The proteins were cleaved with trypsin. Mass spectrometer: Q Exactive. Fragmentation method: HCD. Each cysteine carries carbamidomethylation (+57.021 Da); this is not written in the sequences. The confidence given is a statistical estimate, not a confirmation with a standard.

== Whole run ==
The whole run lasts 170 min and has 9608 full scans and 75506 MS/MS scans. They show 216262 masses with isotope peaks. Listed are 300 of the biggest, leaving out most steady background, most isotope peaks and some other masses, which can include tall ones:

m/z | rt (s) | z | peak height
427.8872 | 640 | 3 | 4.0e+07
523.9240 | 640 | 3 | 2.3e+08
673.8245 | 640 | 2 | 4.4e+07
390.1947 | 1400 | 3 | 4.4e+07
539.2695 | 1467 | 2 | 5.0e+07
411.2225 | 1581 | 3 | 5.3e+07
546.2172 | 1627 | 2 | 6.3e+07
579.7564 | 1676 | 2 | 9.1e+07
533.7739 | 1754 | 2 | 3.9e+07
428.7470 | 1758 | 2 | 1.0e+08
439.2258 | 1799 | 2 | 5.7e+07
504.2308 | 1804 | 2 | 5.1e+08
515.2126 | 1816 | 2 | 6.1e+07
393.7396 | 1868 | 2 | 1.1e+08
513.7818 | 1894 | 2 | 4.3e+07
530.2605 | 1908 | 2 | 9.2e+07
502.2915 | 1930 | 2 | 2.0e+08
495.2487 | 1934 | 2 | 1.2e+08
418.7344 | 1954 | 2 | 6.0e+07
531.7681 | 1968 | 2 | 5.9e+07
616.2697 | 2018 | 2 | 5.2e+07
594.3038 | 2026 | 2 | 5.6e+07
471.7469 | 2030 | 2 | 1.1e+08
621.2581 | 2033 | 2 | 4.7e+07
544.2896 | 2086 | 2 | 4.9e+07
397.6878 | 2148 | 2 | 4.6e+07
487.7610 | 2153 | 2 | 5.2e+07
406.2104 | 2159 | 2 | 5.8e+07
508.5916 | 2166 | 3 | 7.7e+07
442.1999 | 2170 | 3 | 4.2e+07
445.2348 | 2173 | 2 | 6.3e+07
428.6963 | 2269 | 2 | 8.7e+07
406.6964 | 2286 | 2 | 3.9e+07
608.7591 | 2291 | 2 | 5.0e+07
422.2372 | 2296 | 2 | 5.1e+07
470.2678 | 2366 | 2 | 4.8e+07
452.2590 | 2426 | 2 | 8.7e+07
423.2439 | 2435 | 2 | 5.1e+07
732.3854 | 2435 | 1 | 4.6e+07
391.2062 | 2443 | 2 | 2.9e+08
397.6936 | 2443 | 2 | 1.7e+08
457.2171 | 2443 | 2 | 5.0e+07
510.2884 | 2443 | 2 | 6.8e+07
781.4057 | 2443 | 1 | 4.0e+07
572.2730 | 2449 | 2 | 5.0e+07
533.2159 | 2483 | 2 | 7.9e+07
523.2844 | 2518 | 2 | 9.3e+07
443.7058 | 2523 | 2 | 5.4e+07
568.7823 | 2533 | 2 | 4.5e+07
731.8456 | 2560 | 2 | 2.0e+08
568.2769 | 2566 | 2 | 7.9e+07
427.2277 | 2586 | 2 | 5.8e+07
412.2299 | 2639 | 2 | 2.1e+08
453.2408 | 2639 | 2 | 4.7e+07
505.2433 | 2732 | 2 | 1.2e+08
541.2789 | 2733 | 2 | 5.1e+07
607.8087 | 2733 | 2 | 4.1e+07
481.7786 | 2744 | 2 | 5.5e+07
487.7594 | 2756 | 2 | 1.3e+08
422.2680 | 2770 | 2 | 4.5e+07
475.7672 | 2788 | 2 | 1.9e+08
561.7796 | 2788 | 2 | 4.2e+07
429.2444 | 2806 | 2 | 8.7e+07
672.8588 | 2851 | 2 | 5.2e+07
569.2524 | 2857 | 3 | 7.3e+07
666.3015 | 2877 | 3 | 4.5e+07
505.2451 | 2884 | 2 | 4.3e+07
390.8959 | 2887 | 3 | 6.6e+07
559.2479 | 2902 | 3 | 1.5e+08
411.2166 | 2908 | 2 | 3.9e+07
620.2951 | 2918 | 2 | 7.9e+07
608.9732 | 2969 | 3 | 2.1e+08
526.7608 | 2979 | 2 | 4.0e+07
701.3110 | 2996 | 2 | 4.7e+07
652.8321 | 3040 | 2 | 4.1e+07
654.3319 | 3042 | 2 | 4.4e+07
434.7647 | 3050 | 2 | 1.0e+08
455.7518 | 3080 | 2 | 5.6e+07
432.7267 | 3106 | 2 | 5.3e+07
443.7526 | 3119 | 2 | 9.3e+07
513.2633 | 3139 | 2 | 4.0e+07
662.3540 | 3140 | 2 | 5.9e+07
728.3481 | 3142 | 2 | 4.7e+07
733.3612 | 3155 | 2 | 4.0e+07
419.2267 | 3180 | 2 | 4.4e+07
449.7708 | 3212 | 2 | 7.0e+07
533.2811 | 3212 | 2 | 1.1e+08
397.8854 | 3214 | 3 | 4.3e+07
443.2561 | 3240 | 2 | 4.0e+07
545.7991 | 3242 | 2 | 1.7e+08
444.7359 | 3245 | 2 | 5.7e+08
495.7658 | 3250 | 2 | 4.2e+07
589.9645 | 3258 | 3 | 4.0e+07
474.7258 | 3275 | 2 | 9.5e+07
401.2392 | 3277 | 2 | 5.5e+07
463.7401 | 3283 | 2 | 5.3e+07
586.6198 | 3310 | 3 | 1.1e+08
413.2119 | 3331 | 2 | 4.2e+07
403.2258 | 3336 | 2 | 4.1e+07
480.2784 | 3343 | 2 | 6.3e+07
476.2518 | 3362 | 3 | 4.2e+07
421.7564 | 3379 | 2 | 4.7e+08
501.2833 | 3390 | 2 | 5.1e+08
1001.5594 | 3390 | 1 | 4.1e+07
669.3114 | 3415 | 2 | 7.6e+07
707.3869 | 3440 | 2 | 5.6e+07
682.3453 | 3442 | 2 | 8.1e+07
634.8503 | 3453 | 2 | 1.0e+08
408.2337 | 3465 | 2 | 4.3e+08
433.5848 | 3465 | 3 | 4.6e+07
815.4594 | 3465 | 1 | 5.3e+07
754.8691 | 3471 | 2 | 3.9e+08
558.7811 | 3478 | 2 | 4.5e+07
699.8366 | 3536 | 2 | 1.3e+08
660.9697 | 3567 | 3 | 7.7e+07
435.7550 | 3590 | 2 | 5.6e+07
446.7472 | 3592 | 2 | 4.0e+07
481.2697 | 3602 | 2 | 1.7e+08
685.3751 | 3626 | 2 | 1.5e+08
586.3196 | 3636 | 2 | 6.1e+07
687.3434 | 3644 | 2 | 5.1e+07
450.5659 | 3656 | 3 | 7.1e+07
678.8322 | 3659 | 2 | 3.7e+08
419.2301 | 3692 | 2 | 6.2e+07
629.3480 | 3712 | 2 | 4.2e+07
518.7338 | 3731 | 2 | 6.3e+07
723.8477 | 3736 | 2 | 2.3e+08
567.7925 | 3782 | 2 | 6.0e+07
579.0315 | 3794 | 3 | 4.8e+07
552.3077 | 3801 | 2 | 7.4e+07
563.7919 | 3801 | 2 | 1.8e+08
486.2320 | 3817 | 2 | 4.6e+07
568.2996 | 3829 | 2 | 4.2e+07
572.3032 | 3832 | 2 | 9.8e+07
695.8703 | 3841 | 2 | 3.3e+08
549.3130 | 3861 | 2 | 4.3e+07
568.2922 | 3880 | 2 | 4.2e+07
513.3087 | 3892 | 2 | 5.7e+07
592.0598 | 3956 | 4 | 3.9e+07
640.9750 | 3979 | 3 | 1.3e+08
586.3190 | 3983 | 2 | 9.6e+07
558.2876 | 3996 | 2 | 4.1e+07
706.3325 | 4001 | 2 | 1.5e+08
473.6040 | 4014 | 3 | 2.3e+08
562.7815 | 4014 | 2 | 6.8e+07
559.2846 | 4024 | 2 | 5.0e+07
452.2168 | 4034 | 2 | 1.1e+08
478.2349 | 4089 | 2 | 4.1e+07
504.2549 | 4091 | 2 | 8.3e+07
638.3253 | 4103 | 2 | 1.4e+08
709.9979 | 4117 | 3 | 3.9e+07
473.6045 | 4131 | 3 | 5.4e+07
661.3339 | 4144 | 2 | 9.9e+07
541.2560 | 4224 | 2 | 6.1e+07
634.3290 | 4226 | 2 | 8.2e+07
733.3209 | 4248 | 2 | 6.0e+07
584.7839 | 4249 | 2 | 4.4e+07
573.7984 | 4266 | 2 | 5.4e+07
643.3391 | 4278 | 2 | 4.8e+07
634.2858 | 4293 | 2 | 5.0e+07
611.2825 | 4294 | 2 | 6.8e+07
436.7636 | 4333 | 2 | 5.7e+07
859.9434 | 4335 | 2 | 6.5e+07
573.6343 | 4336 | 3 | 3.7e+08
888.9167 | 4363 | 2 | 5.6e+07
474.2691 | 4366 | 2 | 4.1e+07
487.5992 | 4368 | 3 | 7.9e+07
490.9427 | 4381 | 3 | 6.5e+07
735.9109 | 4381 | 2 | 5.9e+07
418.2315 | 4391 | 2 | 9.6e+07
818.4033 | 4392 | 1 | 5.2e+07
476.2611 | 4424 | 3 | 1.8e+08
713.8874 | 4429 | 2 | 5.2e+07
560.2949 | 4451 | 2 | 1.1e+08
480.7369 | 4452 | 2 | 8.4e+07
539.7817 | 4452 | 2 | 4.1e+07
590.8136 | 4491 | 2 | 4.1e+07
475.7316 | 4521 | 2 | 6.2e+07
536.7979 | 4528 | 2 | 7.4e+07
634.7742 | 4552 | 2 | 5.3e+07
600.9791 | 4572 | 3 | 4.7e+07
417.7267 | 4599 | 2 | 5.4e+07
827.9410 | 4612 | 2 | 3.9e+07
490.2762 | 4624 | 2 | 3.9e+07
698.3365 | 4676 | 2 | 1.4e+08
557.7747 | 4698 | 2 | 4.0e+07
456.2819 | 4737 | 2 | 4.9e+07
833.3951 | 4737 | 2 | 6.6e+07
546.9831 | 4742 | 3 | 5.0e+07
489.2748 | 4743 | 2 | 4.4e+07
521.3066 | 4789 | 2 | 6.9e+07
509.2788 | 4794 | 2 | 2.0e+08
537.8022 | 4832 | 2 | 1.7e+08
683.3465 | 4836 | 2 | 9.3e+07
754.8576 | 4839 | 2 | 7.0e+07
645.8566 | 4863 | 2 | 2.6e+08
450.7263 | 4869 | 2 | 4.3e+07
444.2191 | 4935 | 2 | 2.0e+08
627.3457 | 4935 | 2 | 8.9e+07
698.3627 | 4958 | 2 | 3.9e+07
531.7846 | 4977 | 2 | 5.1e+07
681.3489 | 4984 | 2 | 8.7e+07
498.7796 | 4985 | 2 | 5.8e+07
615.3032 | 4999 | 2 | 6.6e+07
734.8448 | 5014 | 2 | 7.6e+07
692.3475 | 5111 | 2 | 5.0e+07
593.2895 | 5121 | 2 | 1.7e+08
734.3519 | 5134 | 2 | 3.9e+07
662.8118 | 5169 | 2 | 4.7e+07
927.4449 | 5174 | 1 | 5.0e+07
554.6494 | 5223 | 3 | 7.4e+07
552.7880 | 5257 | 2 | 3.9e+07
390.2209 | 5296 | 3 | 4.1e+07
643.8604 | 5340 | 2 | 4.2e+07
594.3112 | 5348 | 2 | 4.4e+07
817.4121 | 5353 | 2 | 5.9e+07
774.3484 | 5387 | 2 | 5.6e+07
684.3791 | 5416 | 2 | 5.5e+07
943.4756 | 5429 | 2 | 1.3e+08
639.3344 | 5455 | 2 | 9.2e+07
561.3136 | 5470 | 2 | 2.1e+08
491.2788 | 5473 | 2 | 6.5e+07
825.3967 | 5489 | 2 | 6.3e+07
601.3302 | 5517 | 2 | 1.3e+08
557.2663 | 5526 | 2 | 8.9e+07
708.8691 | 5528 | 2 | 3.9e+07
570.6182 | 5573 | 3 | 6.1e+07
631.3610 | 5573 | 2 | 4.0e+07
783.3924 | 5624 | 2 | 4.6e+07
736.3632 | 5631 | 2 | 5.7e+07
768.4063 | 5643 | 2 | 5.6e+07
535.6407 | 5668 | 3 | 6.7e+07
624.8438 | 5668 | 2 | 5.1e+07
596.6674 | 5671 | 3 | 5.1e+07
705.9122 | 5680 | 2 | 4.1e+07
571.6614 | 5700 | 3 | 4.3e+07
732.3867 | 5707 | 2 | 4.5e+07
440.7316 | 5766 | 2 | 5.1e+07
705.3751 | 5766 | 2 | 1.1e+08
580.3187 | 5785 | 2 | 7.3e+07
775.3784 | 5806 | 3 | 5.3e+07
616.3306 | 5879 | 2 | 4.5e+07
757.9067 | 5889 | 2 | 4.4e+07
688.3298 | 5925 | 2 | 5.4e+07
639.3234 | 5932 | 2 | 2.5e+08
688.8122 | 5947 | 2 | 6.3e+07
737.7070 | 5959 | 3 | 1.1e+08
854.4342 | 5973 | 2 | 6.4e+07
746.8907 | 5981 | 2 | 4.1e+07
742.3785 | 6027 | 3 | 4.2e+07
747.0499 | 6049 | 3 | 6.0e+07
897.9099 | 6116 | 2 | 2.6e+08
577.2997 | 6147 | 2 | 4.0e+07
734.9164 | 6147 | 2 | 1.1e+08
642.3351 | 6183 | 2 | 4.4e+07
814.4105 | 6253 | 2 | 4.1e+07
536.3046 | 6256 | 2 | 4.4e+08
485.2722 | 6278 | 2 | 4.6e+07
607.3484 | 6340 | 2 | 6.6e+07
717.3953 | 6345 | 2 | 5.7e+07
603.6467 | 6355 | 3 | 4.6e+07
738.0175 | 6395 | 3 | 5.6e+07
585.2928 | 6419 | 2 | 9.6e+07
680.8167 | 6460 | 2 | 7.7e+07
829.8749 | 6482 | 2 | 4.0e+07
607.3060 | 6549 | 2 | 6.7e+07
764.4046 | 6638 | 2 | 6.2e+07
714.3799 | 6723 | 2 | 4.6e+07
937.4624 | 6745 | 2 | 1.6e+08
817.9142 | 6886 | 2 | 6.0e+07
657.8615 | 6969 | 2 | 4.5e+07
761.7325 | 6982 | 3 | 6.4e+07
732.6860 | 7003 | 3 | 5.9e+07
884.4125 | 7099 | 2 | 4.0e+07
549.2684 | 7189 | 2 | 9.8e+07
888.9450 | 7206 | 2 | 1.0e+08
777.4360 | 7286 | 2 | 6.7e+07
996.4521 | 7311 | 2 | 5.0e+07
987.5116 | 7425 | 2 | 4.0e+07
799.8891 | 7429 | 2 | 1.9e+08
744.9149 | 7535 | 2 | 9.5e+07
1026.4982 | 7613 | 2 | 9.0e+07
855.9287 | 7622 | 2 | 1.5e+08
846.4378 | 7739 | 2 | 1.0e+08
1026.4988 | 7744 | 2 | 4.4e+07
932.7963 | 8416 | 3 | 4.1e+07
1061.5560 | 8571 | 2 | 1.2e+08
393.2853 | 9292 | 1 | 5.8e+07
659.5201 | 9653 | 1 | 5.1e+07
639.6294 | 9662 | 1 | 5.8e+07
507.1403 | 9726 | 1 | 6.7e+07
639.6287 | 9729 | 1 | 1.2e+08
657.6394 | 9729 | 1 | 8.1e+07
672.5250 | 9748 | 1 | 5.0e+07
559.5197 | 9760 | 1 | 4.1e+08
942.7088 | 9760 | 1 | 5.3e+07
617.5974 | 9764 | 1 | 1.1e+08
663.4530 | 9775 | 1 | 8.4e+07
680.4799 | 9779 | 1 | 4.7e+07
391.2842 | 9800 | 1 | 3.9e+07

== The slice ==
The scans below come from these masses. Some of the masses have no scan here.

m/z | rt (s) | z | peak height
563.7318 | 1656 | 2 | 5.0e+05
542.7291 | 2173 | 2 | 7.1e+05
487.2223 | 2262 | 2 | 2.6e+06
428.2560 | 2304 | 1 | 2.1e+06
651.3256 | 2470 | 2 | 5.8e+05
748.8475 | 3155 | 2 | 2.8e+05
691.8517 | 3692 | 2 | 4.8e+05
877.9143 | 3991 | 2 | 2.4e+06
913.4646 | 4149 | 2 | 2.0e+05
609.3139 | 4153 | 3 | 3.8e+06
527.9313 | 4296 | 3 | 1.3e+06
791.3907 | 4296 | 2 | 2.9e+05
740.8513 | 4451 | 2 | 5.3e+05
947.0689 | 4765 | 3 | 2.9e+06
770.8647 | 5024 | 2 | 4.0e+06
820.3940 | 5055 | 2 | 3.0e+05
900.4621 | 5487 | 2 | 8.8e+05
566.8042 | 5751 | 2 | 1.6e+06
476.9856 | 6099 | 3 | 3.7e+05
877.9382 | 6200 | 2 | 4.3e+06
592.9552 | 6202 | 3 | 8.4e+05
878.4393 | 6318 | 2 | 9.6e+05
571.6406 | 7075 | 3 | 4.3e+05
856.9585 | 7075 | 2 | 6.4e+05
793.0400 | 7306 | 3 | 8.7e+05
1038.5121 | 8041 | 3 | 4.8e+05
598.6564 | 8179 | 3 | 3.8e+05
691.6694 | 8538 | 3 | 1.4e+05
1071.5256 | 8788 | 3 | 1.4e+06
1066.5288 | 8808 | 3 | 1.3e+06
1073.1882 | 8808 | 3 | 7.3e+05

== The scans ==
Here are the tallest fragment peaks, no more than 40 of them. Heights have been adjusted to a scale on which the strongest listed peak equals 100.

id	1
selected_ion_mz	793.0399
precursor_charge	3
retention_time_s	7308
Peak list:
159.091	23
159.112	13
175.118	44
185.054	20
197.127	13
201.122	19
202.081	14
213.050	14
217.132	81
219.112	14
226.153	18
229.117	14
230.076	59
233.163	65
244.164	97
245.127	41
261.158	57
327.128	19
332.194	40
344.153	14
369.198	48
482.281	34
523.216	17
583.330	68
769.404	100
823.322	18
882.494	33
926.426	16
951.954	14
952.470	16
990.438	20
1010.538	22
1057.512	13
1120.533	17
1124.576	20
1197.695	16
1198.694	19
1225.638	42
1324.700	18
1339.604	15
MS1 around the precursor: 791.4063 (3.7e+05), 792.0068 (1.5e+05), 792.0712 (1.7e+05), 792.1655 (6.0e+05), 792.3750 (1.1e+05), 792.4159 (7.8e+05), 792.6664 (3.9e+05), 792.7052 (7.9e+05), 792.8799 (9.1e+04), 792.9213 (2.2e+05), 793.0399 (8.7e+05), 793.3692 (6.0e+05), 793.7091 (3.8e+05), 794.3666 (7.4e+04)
Labelled peaks: 769.40 [y6], 217.13 [internal PF-CO], 583.33 [y5], 230.08 [b2], 369.20 [y3], 175.12 [y1], 1225.64 [y10], 245.13 [internal PF], 482.28 [y4], 882.49 [y7], 159.09 [imm W], 1010.54 [y8], 1124.58 [y9], 327.13 [b3], 201.12 [internal VT], 1324.70 [y11], 523.22 [internal PFYD], 202.08 [a2], 951.95 [y16^2+], 229.12 [internal EV], 344.15 [internal TNQ], 213.05 [b2-NH3]
Likeliest peptide: DNPFYDNGEVTNQIWTLGHR isolated at M+1, probability 99%

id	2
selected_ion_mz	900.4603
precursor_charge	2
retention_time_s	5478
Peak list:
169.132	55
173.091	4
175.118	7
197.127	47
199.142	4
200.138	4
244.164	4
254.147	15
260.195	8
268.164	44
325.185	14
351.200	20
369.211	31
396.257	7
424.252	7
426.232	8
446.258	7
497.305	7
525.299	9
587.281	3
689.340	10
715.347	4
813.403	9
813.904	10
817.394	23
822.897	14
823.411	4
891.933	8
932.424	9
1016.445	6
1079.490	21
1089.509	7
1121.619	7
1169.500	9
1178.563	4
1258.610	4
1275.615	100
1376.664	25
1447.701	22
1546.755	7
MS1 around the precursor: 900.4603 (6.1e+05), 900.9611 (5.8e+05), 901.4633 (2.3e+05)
Labelled peaks: 1275.62 [y12], 169.13 [internal VP-CO], 197.13 [internal VP], 268.16 [internal PVA], 369.21 [internal PVAT], 1376.66 [y13], 817.39 [y8], 1447.70 [y14], 1079.49 [y10], 254.15 [b3], 689.34 [y6], 813.90 [y16-NH3^2+], 932.42 [y9], 525.30 [b6], 813.40 [y16-H2O^2+], 891.93 [parent-NH3^2+], 260.20 [y2], 424.25 [b5], 446.26 [y4], 1546.76 [y15], 497.31 [a6], 396.26 [a5], 173.09 [internal AT], 715.35 [y14-H2O^2+], 1178.56 [y11], 587.28 [internal PVFDGA]
Likeliest peptide: GVPVATPVFDGANEGEIK, probability 99%

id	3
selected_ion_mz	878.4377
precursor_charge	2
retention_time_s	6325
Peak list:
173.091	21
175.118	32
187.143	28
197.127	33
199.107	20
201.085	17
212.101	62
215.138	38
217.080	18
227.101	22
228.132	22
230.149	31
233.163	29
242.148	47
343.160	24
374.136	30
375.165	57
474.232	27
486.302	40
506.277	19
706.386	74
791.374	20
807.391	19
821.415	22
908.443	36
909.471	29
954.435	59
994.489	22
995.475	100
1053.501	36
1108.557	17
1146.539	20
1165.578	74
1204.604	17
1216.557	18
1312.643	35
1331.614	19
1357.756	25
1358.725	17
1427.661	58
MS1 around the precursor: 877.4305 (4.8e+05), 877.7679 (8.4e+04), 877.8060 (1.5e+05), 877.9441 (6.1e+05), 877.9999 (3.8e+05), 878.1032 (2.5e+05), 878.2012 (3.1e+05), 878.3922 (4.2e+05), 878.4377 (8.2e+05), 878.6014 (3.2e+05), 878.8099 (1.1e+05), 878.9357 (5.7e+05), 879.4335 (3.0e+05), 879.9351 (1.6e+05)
Labelled peaks: 995.48 [y9], 706.39 [y6], 1165.58 [y11], 486.30 [y4], 908.44 [y8], 1312.64 [y12], 175.12 [y1], 343.16 [b3], 228.13 [b2], 821.42 [y7], 1108.56 [y10]
Likeliest peptide: LNDTFGLSSN(deam)GYPTIR, probability 90%

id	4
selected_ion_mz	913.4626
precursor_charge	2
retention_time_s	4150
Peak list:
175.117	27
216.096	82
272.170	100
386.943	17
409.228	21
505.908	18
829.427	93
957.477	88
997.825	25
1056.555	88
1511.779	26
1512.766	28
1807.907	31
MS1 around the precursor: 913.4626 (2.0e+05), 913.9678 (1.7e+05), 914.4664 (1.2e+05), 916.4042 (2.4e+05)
Labelled peaks: 272.17 [y2], 829.43 [y7], 1056.56 [y9], 957.48 [y8], 216.10 [b2], 175.12 [y1], 409.23 [y3]
Likeliest peptide: TNVGGNNLVQGSYLHPR, probability 90%

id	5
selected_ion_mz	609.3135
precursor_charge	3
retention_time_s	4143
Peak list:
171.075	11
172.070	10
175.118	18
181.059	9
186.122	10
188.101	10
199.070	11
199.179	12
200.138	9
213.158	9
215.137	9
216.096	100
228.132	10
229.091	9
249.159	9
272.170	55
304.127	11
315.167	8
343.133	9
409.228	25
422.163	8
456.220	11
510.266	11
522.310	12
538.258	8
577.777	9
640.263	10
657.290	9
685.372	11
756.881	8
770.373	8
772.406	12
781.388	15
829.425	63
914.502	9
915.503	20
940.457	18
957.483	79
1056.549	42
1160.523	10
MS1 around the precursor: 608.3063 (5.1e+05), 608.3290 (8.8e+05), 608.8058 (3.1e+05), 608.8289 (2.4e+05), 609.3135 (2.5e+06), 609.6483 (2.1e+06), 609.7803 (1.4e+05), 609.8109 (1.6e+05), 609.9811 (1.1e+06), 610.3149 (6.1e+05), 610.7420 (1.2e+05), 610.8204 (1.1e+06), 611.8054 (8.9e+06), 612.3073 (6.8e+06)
The same neutral mass as scan 4, in a different charge state and at about the same time. Recurring here: that scan's b2, y1, y2, y3, y7, y8 and y9.
Labelled peaks: 216.10 [b2], 957.48 [y8], 829.43 [y7], 272.17 [y2], 1056.55 [y9], 409.23 [y3], 175.12 [y1], 940.46 [y8-NH3], 772.41 [y6], 522.31 [y4], 685.37 [y5], 199.07 [b2-NH3], 172.07 [internal GN], 228.13 [internal NL], 640.26 [b7-NH3], 188.10 [a2], 200.14 [internal NL-CO], 657.29 [b7], 213.16 [internal LV], 229.09 [internal NN], 343.13 [internal GGNN], 315.17 [b3], 770.37 [b8]
Likeliest peptide: TNVGGNNLVQGSYLHPR, probability 99%

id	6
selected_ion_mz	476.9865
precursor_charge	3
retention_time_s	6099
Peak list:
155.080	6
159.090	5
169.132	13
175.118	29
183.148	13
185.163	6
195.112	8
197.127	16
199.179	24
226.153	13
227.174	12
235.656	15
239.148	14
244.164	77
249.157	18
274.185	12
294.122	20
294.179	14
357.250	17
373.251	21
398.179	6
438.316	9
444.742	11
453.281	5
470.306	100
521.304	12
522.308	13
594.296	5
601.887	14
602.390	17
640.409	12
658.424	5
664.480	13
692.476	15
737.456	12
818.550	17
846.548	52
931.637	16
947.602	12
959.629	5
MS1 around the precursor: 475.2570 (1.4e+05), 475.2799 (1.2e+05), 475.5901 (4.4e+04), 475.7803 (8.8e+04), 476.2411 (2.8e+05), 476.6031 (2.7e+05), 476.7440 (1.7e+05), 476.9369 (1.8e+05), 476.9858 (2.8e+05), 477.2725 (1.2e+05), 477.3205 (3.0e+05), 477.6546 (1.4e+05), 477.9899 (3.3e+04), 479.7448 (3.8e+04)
Labelled peaks: 470.31 [y4], 846.55 [b8], 175.12 [y1], 199.18 [a2], 373.25 [y3], 602.39 [y11^2+ isotope], 818.55 [a8], 931.64 [a9], 197.13 [internal PV], 235.66 [y4^2+], 692.48 [b6], 601.89 [y11^2+], 169.13 [internal PV-CO], 664.48 [a6], 640.41 [y6], 227.17 [b2], 737.46 [y7], 947.60 [y9], 274.19 [y2], 155.08 [internal PG], 959.63 [b9], 453.28 [y4-NH3], 658.42 [y12^2+]
Likeliest peptide: IIVRPLPGLPVVR, probability 99%

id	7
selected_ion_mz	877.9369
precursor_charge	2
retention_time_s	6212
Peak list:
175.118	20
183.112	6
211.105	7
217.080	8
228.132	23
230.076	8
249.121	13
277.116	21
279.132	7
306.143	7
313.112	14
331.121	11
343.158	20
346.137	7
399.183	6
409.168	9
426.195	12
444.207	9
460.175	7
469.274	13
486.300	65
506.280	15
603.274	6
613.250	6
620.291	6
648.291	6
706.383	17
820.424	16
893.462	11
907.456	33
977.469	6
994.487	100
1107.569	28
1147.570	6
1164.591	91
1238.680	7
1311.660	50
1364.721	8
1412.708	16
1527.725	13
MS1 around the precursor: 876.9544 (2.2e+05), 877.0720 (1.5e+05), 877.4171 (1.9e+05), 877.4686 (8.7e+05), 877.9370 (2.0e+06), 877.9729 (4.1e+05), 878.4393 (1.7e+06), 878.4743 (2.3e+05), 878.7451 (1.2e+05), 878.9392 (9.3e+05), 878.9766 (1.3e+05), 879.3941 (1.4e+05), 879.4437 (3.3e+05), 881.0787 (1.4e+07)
Compared with scan 3, this peptide measures about 1.00 Da lighter. The peaks in common include scan 3's b2, b3, y1, y4 and y6. Shifted by that mass: that scan's y7 to 820.42, y8 to 907.46, y9 to 994.49, y10 to 1107.57, y11 to 1164.59.
Labelled peaks: 994.49 [y9], 1164.59 [y11], 486.30 [y4], 1311.66 [y12], 907.46 [y8], 1107.57 [y10], 228.13 [b2], 343.16 [b3], 175.12 [y1], 706.38 [y6], 1412.71 [y13], 820.42 [y7], 313.11 [internal NDT-H2O], 249.12 [internal TF], 1527.73 [y14], 469.27 [y4-NH3], 426.20 [b4-H2O], 331.12 [internal NDT], 444.21 [b4], 217.08 [internal DT], 230.08 [internal ND], 211.11 [b2-NH3], 306.14 [internal TFG], 977.47 [y9-NH3], 1147.57 [y11-NH3], 648.29 [b6]
Likeliest peptide: LNDTFGLSSNGYPTIR, probability 99%

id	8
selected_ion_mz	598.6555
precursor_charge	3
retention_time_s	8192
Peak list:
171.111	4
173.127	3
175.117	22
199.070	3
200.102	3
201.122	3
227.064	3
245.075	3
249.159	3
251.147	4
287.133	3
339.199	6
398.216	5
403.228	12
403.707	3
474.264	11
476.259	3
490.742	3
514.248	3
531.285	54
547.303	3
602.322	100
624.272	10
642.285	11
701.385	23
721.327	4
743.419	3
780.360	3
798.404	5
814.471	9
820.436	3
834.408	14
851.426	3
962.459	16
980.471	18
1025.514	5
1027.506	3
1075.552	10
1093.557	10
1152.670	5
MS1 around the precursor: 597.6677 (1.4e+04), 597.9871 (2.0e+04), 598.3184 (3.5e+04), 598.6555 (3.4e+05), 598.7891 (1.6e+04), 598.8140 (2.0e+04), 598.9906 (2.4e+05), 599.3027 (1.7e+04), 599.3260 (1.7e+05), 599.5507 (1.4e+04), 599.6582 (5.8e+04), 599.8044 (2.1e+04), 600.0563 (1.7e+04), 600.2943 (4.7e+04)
Labelled peaks: 602.32 [y6], 531.29 [y5], 701.39 [y7], 175.12 [y1], 980.47 [b8], 962.46 [b8-H2O], 834.41 [b7-H2O], 403.23 [y3], 474.26 [y4], 642.29 [b5], 624.27 [b5-H2O], 1075.55 [b9-H2O], 1093.56 [b9], 814.47 [y8], 339.20 [internal PLQ], 398.22 [internal FLH], 1152.67 [y11], 171.11 [internal VA], 251.15 [internal LH], 721.33 [b6-H2O], 287.13 [y2-NH3], 200.10 [internal AGA], 476.26 [internal HPLQ], 245.08 [b2], 227.06 [b2-H2O], 490.74 [b8^2+]
Likeliest peptide: EDFLHPLQLVAGAVER, probability 99%

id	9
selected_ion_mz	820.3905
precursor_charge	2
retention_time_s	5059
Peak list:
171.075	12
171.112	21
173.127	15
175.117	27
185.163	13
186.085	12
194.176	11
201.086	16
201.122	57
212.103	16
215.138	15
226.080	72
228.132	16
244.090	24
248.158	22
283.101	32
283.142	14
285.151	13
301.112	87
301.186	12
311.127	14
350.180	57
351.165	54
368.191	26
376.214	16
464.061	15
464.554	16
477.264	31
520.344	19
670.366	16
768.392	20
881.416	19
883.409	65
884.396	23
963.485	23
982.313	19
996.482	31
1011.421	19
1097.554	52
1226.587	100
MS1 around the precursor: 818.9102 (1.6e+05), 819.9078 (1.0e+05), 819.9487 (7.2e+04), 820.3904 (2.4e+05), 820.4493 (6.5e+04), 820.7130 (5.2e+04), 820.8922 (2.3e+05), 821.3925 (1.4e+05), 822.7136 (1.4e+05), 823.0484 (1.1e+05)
Labelled peaks: 1226.59 [y10], 301.11 [b3], 226.08 [b2-H2O], 883.41 [y7], 1097.55 [y9], 283.10 [b3-H2O], 477.26 [y4], 996.48 [y8], 244.09 [b2], 248.16 [y2], 171.11 [internal GI], 768.39 [y6], 376.21 [y3], 215.14 [internal TL]
Likeliest peptide: ENGIETLDQYTQTK, probability 99%

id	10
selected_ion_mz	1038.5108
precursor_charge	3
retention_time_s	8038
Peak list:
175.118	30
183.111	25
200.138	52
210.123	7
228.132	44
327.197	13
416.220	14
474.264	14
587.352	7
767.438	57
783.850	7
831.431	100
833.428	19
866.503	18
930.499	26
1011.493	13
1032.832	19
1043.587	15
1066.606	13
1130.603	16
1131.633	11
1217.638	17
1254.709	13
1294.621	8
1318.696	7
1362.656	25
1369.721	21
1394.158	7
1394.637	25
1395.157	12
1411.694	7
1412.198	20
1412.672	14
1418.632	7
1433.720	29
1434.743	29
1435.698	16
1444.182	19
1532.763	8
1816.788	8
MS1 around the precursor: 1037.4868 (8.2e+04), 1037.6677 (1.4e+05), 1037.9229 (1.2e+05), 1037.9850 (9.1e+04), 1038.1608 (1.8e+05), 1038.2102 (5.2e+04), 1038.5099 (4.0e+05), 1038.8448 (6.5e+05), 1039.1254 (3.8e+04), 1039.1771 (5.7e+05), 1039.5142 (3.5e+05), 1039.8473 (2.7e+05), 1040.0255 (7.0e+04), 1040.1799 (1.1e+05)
Labelled peaks: 831.43 [y7], 767.44 [y7-CH4SO], 200.14 [a2], 228.13 [b2], 175.12 [y1], 1433.72 [y13], 930.50 [y8], 1369.72 [y13-CH4SO], 1032.83 [parent-NH3^3+], 866.50 [y8-CH4SO], 1217.64 [y11], 1130.60 [y10], 1043.59 [y9], 474.26 [y4], 416.22 [y7^2+], 327.20 [b3], 1318.70 [y12], 587.35 [y5], 210.12 [b2-H2O], 1394.16 [y25^2+]
Likeliest peptide: QVVNSQQTNEGLNFVDTSSLVPM(ox)IAIDR and a sodium ion in place of a proton (+21.982 Da), position not fixed by the fragments, probability 40%

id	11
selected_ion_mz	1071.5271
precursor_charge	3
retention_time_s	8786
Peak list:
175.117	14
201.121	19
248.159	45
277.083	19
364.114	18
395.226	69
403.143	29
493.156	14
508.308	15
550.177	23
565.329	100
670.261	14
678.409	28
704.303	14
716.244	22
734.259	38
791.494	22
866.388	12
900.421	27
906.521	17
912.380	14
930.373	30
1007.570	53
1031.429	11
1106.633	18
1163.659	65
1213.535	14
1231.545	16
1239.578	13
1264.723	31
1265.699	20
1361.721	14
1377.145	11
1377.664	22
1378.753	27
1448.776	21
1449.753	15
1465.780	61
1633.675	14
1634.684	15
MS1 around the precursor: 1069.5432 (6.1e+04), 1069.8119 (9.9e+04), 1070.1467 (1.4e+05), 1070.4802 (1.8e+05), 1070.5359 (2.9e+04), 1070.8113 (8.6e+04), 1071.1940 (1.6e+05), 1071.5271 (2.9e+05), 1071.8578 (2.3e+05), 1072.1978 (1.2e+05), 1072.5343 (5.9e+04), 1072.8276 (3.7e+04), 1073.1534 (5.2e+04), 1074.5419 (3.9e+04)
Labelled peaks: 565.33 [y5], 395.23 [y3], 1163.66 [y11], 1465.78 [y14], 1007.57 [y9], 248.16 [y2], 734.26 [b7], 930.37 [b9], 403.14 [internal SAED], 678.41 [y6], 1378.75 [y13], 550.18 [b5], 716.24 [b7-H2O], 791.49 [y7], 277.08 [internal M(ox)E], 201.12 [internal VT], 364.11 [b3], 1106.63 [y10], 906.52 [y8], 1231.55 [b12], 508.31 [y4], 1634.68 [b16 isotope], 493.16 [b4], 1361.72 [y13-NH3], 912.38 [b9-H2O], 1213.54 [b12-H2O], 670.26 [b7-CH4SO], 1633.68 [b16], 866.39 [b9-CH4SO], 1031.43 [b10]
Likeliest peptide: TDM(ox)EGPSPVTSLSAEDISNTGVTDLIGLFTK isolated at M+1, probability 99%

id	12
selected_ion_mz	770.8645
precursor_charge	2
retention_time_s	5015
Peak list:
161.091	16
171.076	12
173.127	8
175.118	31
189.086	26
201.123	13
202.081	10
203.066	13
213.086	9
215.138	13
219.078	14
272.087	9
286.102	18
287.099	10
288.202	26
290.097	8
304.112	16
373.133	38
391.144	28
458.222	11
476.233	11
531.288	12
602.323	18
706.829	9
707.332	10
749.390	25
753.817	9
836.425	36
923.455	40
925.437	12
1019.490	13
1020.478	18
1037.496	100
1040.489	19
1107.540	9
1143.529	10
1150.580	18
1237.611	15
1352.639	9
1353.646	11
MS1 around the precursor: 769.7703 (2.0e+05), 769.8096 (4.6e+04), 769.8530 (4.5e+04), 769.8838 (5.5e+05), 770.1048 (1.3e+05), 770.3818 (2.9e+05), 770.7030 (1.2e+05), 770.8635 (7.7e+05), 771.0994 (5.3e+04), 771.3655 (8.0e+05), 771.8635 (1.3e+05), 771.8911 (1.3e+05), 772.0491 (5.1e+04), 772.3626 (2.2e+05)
Labelled peaks: 1037.50 [y9], 923.46 [y8], 373.13 [b4-H2O], 836.43 [y7], 175.12 [y1], 391.14 [b4], 189.09 [b2], 288.20 [y2], 749.39 [y6], 1020.48 [y9-NH3], 286.10 [b3-H2O], 1150.58 [y10], 602.32 [y5], 161.09 [a2], 304.11 [b3], 1237.61 [y11], 203.07 [internal SD], 1019.49 [y9-H2O], 201.12 [internal SI], 531.29 [y4], 171.08 [b2-H2O], 1353.65 [y12 isotope], 202.08 [internal NS], 1352.64 [y12], 272.09 [internal SDS-H2O], 173.13 [internal SI-CO], 290.10 [internal SDS]
Likeliest peptide: TSDSINSSFANELR, probability 99%

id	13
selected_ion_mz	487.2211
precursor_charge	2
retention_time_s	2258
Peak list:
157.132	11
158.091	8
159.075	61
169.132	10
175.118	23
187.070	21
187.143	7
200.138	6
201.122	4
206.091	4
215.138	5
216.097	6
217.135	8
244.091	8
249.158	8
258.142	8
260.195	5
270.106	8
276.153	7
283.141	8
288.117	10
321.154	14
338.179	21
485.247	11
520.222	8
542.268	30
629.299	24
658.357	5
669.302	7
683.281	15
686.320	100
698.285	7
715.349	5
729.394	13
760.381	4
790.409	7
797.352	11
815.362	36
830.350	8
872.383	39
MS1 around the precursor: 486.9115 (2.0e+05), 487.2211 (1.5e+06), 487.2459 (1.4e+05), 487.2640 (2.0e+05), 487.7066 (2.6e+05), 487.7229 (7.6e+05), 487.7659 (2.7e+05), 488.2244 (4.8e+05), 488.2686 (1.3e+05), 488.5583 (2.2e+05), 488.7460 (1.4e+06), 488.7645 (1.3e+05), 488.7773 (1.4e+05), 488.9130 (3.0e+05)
Labelled peaks: 686.32 [y6], 159.08 [b2], 872.38 [y8], 815.36 [y7], 542.27 [y4], 629.30 [y5], 175.12 [y1], 187.07 [internal GE], 338.18 [y2], 321.15 [y2-NH3], 797.35 [y7-H2O], 485.25 [y3], 288.12 [b3], 158.09 [y1-NH3], 270.11 [b3-H2O], 244.09 [internal GEG]
Likeliest peptide: TGEGSGFYR, probability 99%

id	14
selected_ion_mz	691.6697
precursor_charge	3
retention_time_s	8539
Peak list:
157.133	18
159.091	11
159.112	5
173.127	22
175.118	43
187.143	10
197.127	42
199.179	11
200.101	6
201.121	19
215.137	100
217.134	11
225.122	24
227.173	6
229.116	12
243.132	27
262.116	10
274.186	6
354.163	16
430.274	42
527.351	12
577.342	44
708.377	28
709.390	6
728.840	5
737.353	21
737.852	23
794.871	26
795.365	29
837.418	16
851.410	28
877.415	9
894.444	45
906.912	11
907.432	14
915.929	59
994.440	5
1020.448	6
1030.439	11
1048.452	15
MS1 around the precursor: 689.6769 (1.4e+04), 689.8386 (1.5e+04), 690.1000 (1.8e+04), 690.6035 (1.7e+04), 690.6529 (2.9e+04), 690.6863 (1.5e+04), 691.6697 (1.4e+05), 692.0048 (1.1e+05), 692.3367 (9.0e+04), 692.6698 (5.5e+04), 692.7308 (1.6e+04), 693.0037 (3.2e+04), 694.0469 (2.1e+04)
Labelled peaks: 215.14 [a2], 915.93 [y17^2+], 894.44 [y8], 577.34 [y5], 175.12 [y1], 430.27 [y4], 795.37 [y15^2+ isotope], 708.38 [y6], 851.41 [y16^2+], 243.13 [b2], 794.87 [y15^2+], 225.12 [b2-H2O], 837.42 [y7], 354.16 [b3-H2O], 1048.45 [b10-H2O], 877.42 [y8-NH3], 274.19 [y2], 200.10 [internal QA]
Likeliest peptide: EIELDQASGTLGEMFGVVR with a sodium ion in place of a proton (+21.982 Da) (unlocalised), probability 90%

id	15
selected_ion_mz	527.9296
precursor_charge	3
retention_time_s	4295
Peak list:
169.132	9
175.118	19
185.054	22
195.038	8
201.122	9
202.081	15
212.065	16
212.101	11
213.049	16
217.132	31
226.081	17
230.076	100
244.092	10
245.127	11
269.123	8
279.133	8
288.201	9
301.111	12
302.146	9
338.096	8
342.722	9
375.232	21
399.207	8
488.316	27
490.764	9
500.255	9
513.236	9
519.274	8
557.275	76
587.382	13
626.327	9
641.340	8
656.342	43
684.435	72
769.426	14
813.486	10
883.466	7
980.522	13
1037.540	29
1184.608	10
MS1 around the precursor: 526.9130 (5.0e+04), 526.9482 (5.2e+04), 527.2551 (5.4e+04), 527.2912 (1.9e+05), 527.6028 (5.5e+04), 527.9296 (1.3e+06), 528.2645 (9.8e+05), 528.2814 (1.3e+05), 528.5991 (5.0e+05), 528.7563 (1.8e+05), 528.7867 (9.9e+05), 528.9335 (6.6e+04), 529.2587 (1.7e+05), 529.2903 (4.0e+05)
Labelled peaks: 230.08 [b2], 557.28 [y5], 656.34 [y6], 217.13 [internal PF-CO], 1037.54 [y10], 175.12 [y1], 213.05 [b2-NH3], 212.07 [b2-H2O], 202.08 [a2], 769.43 [y7], 980.52 [y9], 301.11 [b3], 245.13 [internal PF], 212.10 [internal PN], 1184.61 [y11], 626.33 [internal PFGPNL], 302.15 [internal PFG], 490.76 [y9^2+], 500.26 [y4], 519.27 [y10^2+], 399.21 [y3], 641.34 [y12^2+], 269.12 [internal GPN], 883.47 [y8]
Likeliest peptide: DNAPFGPNLVGTHSR, probability 99%

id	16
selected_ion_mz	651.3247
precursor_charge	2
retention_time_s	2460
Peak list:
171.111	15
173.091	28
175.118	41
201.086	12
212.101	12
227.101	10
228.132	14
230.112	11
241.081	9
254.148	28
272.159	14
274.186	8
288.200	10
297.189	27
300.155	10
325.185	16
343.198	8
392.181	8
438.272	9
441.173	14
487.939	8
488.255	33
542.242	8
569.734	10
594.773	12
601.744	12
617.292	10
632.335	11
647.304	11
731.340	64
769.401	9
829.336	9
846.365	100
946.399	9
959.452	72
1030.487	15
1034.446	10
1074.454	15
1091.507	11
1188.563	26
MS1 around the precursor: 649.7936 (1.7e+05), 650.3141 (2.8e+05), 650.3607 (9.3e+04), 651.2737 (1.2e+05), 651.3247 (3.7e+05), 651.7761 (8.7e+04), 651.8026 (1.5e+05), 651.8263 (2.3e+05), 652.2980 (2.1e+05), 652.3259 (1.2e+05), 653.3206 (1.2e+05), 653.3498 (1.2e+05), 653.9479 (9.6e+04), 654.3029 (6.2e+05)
Labelled peaks: 846.37 [y7], 959.45 [y8], 731.34 [y6], 175.12 [y1], 488.26 [y4], 254.15 [b3-H2O], 173.09 [internal TA], 1188.56 [y11], 325.19 [b4-H2O], 171.11 [b2], 1030.49 [y9], 272.16 [b3], 594.77 [y11^2+], 212.10 [internal GTA-H2O], 201.09 [internal EA], 230.11 [internal GTA], 300.16 [internal ALD], 617.29 [y5], 829.34 [y7-NH3], 438.27 [b5-H2O], 343.20 [b4]
Likeliest peptide: LGTALDNEAQNR, probability 99%

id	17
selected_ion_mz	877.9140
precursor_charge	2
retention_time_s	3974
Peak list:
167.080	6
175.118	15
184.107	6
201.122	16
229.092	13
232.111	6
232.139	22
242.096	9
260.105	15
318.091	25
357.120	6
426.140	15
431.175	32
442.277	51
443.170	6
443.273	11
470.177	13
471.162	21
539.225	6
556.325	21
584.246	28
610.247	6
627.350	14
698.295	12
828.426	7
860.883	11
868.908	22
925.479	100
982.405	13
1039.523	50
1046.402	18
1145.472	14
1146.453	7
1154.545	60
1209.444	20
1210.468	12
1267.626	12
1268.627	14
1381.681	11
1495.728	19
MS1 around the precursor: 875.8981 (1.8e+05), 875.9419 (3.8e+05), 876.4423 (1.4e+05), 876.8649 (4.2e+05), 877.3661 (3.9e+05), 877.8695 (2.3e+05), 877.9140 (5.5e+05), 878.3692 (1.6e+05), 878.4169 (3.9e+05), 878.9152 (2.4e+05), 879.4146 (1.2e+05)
Labelled peaks: 925.48 [y9], 1154.55 [y11], 442.28 [y4], 1039.52 [y10], 584.25 [b5-NH3], 232.14 [y2], 868.91 [parent-H2O^2+], 556.33 [y5], 471.16 [b4-NH3], 1495.73 [y14], 175.12 [y1], 260.11 [b2], 627.35 [y6], 1268.63 [y12 isotope], 470.18 [b4-H2O], 229.09 [internal NN], 698.30 [b6-H2O], 1267.63 [y12], 1381.68 [y13], 242.10 [b2-H2O], 828.43 [y8], 232.11 [a2], 357.12 [b3-NH3]
Likeliest peptide: QMNNIDNPSNANPLGR, probability 99%

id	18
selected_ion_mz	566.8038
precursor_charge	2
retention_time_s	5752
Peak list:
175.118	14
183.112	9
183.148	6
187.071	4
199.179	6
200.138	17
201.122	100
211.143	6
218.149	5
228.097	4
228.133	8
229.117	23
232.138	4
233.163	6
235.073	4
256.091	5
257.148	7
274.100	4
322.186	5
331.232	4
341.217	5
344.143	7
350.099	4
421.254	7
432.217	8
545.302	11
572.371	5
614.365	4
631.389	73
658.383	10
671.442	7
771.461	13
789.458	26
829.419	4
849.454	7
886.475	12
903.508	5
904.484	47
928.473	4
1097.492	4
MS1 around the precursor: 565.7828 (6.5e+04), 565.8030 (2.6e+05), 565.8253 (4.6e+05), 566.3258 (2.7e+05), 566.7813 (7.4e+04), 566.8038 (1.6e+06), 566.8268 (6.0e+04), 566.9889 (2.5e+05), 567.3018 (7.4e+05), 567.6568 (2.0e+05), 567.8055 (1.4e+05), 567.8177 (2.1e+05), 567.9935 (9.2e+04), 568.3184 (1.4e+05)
Labelled peaks: 201.12 [a2], 631.39 [y5], 904.48 [y8], 789.46 [y7], 229.12 [b2], 175.12 [y1], 886.48 [y8-H2O], 344.14 [b3], 421.25 [y3], 211.14 [internal PI], 183.15 [internal PI-CO], 322.19 [y2], 256.09 [internal DGT-H2O], 614.37 [y5-NH3], 274.10 [internal DGT]
Likeliest peptide: DLDGTPIVFR, probability 99%

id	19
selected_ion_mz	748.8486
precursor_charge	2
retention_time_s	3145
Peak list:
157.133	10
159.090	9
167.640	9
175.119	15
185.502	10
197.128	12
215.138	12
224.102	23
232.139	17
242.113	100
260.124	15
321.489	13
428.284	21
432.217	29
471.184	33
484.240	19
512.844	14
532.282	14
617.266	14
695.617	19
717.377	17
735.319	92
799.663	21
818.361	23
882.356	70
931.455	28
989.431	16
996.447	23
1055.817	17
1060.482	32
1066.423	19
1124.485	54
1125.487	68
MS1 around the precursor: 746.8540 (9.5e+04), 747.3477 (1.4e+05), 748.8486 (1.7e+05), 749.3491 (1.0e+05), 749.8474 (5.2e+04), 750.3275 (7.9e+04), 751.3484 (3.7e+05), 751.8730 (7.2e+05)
Labelled peaks: 242.11 [b3-H2O], 735.32 [y7], 882.36 [y8], 1125.49 [y10 isotope], 1124.49 [y10], 1060.48 [y10-CH4SO], 432.22 [y4], 818.36 [y8-CH4SO], 484.24 [b5-H2O], 232.14 [y2], 175.12 [y1], 260.12 [b3], 197.13 [internal TI-H2O], 215.14 [internal TI]
Likeliest peptide: GTTIEIM(ox)STDAEGR, probability 99%

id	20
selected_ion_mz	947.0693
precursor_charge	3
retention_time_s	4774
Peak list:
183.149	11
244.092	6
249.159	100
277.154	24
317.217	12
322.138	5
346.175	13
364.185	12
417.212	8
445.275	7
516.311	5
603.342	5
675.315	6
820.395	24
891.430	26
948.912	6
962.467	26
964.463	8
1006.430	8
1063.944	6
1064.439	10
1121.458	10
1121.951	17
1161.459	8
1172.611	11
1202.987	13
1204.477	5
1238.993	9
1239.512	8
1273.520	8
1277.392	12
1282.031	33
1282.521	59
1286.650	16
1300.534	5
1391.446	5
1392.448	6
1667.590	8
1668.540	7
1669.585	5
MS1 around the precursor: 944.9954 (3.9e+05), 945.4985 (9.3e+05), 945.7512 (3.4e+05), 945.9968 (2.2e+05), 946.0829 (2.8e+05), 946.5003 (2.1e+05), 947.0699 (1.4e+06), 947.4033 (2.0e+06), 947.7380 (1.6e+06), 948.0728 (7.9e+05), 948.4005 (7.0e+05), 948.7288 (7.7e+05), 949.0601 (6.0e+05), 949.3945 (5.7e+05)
Labelled peaks: 249.16 [a2], 1282.03 [y25^2+], 891.43 [y9], 962.47 [y10], 277.15 [b2], 820.40 [y8], 1121.95 [y22^2+ isotope], 1286.65 [y14], 1202.99 [y23^2+], 346.18 [b3-H2O], 317.22 [y3], 364.19 [b3], 1172.61 [y12], 1064.44 [y21^2+ isotope], 1121.46 [y22^2+], 1273.52 [y25-NH3^2+], 1667.59 [b15], 417.21 [b4-H2O], 1006.43 [y20^2+], 445.28 [y4], 1063.94 [y21^2+], 948.91 [y19^2+], 244.09 [internal DQ], 322.14 [internal SAY], 516.31 [y5], 603.34 [y6]
Likeliest peptide: YISAYDDDQNCADGGPIAAGCSAQGLK, carrying a sodium ion in place of a proton (+21.982 Da) at an undetermined site, probability 90%

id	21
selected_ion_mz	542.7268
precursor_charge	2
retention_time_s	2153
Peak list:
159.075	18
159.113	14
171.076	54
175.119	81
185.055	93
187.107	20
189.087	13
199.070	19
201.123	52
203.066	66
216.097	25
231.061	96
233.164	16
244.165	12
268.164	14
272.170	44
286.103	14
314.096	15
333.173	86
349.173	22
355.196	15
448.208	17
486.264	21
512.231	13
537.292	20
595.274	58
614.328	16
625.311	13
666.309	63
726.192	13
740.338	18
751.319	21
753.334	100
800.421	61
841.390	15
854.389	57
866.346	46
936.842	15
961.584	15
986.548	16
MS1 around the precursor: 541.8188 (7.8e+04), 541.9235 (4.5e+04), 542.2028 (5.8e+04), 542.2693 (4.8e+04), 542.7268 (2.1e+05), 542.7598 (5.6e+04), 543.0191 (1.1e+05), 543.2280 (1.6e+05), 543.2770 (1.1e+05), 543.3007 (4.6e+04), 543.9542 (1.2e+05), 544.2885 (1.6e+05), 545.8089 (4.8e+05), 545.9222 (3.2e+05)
Labelled peaks: 753.33 [y7], 231.06 [b2], 333.17 [y3], 203.07 [a2], 666.31 [y6], 595.27 [y5], 854.39 [y8], 171.08 [internal TS-H2O], 159.08 [internal SA], 448.21 [y4], 314.10 [b3-H2O], 189.09 [internal TS]
Likeliest peptide: DDTSAFDGEK, probability 95%

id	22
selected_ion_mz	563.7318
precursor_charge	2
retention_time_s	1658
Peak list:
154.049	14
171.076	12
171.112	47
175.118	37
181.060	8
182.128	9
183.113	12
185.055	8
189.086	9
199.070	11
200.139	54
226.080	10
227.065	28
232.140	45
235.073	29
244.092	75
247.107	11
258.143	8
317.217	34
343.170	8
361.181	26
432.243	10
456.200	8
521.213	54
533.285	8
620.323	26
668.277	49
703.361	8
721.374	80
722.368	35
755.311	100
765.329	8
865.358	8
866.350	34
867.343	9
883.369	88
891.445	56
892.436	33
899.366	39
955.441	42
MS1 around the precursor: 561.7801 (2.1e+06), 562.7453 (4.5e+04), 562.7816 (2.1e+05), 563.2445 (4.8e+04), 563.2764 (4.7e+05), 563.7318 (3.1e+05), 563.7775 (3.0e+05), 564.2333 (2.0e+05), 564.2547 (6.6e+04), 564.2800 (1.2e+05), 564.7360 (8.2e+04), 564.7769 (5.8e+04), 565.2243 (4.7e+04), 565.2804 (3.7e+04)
Labelled peaks: 755.31 [y6], 883.37 [y7], 244.09 [b2], 521.21 [y4], 668.28 [y5], 232.14 [y2], 175.12 [y1], 866.35 [y7-NH3], 227.07 [b2-NH3], 361.18 [y3], 226.08 [b2-H2O], 865.36 [y7-H2O], 343.17 [y3-H2O]
Likeliest peptide: DQQSFCEGR, probability 99%

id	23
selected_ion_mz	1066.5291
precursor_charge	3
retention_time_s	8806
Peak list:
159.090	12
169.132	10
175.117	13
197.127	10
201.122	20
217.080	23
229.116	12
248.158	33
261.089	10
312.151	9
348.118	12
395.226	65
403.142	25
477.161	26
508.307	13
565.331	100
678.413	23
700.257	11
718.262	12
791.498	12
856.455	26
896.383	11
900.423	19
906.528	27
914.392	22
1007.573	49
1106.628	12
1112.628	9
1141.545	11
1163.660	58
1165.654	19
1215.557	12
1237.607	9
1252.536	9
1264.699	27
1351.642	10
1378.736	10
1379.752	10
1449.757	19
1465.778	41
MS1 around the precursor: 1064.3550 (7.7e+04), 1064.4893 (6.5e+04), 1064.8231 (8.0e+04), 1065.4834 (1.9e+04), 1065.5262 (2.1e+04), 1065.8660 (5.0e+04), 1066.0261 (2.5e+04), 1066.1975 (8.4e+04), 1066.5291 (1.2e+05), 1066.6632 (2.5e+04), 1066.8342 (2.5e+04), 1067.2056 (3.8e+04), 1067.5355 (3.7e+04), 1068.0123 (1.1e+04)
Labelled peaks: 565.33 [y5], 395.23 [y3], 1163.66 [y11], 1007.57 [y9], 1465.78 [y14], 248.16 [y2], 1264.70 [y12], 906.53 [y8], 477.16 [b4], 403.14 [internal SAED], 217.08 [b2], 678.41 [y6], 914.39 [b9], 201.12 [internal VT], 508.31 [y4], 348.12 [b3], 229.12 [internal DI], 791.50 [y7], 1106.63 [y10], 718.26 [b7], 1215.56 [b12], 896.38 [b9-H2O], 700.26 [b7-H2O], 169.13 [internal PV-CO], 197.13 [internal PV], 1378.74 [y13], 261.09 [internal ME]
Likeliest peptide: TDMEGPSPVTSLSAEDISNTGVTDLIGLFTK isolated at M+2, probability 99%

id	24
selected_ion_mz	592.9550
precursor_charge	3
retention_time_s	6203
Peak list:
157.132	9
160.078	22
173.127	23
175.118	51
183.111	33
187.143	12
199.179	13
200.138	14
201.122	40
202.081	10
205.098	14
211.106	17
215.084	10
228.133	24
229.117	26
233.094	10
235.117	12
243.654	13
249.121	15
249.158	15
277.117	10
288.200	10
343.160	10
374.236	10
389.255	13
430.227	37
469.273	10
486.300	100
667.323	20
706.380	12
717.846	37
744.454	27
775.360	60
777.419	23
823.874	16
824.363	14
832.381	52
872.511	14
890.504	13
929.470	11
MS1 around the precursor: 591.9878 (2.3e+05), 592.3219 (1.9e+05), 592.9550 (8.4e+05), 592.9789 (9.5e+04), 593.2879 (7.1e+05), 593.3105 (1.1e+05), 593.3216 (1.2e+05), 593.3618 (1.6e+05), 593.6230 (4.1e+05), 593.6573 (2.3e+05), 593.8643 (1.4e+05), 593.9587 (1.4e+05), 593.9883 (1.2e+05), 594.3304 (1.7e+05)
Labelled peaks: nothing assigned
Likeliest peptide: none found

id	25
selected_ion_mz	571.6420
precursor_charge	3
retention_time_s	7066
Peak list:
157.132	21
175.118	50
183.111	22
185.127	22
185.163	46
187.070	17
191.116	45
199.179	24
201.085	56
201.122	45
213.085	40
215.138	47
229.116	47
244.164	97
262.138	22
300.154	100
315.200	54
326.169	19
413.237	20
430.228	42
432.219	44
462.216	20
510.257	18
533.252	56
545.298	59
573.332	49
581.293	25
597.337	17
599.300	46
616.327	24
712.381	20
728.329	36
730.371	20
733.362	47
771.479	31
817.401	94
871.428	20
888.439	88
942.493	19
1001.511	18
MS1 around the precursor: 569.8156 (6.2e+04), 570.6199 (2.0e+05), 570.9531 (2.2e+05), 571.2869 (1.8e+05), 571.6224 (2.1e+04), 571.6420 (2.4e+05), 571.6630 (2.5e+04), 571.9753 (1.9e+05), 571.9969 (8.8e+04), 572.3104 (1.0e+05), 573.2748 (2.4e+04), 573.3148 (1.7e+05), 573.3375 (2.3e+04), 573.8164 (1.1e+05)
Labelled peaks: 300.15 [b3], 244.16 [y2], 817.40 [y8], 888.44 [y9], 201.09 [b2], 315.20 [y3], 229.12 [internal ID], 599.30 [b6], 201.12 [internal ID-CO], 430.23 [y4], 581.29 [b6-H2O], 616.33 [y6], 185.13 [internal AL], 157.13 [internal AL-CO], 730.37 [y7], 413.24 [b4], 712.38 [b7], 510.26 [b5-H2O], 1001.51 [y10], 187.07 [internal DA]
Likeliest peptide: EAVIDALLASNSVDAPK, probability 99%

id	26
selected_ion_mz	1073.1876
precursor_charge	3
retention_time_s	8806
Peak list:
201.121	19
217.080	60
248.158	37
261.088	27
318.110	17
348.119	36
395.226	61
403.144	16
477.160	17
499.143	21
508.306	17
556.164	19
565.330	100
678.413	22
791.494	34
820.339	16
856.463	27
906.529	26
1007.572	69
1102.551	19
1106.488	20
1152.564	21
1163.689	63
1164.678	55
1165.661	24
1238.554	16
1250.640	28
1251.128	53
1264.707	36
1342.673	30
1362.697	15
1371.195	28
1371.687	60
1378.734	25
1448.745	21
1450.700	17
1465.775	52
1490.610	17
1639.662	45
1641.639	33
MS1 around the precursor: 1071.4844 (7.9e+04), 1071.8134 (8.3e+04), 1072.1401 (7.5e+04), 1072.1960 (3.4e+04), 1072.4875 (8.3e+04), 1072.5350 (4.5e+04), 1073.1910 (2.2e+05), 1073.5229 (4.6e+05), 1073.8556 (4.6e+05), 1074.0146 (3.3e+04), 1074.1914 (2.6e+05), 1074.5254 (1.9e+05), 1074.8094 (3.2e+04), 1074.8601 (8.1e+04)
Labelled peaks: 565.33 [y5], 1007.57 [y9], 395.23 [y3], 1371.69 [y27^2+ isotope], 217.08 [b2], 1465.78 [y14], 1639.66 [b16], 248.16 [y2], 1264.71 [y12], 348.12 [b3], 791.49 [y7], 1342.67 [y26^2+], 1371.20 [y27^2+], 1250.64 [y24^2+], 261.09 [internal ME], 906.53 [y8], 1378.73 [y13], 678.41 [y6], 1152.56 [y22^2+], 1448.75 [y14-NH3], 201.12 [internal VT], 318.11 [internal MEG], 508.31 [y4], 477.16 [b4]
Likeliest peptide: TDMEGPSPVTSLSAEDISNTGVTDLIGLFTK plus a sodium ion in place of a proton (+21.982 Da), site not determined, probability 90%

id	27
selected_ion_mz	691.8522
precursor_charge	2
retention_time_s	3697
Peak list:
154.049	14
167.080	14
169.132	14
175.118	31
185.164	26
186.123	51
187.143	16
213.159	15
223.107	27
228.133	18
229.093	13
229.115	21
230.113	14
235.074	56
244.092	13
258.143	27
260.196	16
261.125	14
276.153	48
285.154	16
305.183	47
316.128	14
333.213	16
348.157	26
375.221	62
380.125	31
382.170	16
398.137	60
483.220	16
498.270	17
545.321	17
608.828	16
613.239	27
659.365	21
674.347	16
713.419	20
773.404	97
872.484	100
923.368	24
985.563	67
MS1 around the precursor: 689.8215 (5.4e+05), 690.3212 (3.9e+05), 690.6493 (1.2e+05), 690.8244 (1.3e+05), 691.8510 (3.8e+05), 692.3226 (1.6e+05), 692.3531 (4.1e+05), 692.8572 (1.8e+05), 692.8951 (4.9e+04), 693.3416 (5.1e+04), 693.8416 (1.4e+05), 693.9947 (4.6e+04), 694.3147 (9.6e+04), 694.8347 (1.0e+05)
Labelled peaks: 872.48 [y8], 773.40 [y7], 985.56 [y9], 375.22 [y3], 398.14 [b3], 235.07 [internal SM(ox)], 276.15 [y2], 380.13 [b3-H2O], 258.14 [y2-H2O], 223.11 [a2], 185.16 [internal LV-CO], 348.16 [internal SM(ox)L], 659.37 [y6], 229.12 [internal VE], 545.32 [y5], 285.15 [internal NGI], 213.16 [internal LV], 261.13 [internal M(ox)L], 229.09 [internal NN]
Likeliest peptide: YSM(ox)LVNNGIVEK, probability 99%

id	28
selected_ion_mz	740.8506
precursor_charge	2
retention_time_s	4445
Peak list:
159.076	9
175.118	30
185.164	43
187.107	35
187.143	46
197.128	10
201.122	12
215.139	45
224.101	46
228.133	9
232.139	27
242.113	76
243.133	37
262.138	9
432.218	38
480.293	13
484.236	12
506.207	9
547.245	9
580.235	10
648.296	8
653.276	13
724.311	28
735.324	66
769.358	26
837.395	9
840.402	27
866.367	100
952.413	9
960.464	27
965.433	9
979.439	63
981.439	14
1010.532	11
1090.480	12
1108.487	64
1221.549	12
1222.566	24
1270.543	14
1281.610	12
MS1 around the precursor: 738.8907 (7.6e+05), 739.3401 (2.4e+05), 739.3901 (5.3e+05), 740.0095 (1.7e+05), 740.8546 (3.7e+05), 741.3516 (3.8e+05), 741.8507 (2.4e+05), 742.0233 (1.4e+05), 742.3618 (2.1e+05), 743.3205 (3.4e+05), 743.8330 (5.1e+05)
Against scan 19, this peptide measures about 16.00 Da lighter. The peaks in common include that scan's y1, y2, y4 and y7. Moved by the same mass: that scan's y8 to 866.37, y10 to 1108.49.
Labelled peaks: 866.37 [y8], 242.11 [b3-H2O], 735.32 [y7], 1108.49 [y10], 979.44 [y9], 187.14 [internal TI-CO], 215.14 [internal TI], 432.22 [y4], 243.13 [internal IE], 175.12 [y1], 232.14 [y2], 1090.48 [y10-H2O], 484.24 [b5-H2O], 197.13 [internal TI-H2O], 547.25 [y5], 159.08 [b2], 648.30 [y6]
Likeliest peptide: GTTIEIMSTDAEGR, probability 99%

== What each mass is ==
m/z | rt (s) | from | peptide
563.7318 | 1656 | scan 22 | DQQSFCEGR
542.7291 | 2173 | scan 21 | DDTSAFDGEK
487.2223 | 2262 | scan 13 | TGEGSGFYR
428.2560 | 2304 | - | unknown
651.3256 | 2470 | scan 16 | LGTALDNEAQNR
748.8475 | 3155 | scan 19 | GTTIEIM(ox)STDAEGR
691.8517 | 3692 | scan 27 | YSM(ox)LVNNGIVEK
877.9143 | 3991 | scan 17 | QMNNIDNPSNANPLGR
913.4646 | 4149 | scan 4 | TNVGGNNLVQGSYLHPR
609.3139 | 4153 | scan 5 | TNVGGNNLVQGSYLHPR
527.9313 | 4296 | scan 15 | DNAPFGPNLVGTHSR
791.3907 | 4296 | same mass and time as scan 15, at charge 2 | DNAPFGPNLVGTHSR
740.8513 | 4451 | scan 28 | GTTIEIMSTDAEGR
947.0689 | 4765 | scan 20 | YISAYDDDQNCADGGPIAAGCSAQGLK + a sodium ion in place of a proton (+21.982 Da) (site open)
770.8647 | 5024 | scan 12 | TSDSINSSFANELR
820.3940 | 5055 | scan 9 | ENGIETLDQYTQTK
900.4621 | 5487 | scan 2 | GVPVATPVFDGANEGEIK
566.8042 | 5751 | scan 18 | DLDGTPIVFR
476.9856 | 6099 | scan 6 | IIVRPLPGLPVVR
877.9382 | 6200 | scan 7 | LNDTFGLSSNGYPTIR
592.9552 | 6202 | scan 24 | unknown
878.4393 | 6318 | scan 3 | LNDTFGLSSN(deam)GYPTIR
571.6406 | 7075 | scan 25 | EAVIDALLASNSVDAPK
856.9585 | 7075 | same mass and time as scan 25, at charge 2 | EAVIDALLASNSVDAPK
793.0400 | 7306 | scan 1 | DNPFYDNGEVTNQIWTLGHR isolated at M+1
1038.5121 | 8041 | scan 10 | QVVNSQQTNEGLNFVDTSSLVPM(ox)IAIDR with a sodium ion in place of a proton (+21.982 Da) (unlocalised) (only a guess)
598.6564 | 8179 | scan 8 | EDFLHPLQLVAGAVER
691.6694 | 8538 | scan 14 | EIELDQASGTLGEMFGVVR plus a sodium ion in place of a proton (+21.982 Da), site not determined
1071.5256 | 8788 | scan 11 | TDM(ox)EGPSPVTSLSAEDISNTGVTDLIGLFTK isolated at M+1
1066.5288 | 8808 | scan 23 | TDMEGPSPVTSLSAEDISNTGVTDLIGLFTK isolated at M+2
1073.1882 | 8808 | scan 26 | TDMEGPSPVTSLSAEDISNTGVTDLIGLFTK + a sodium ion in place of a proton (+21.982 Da) (site open)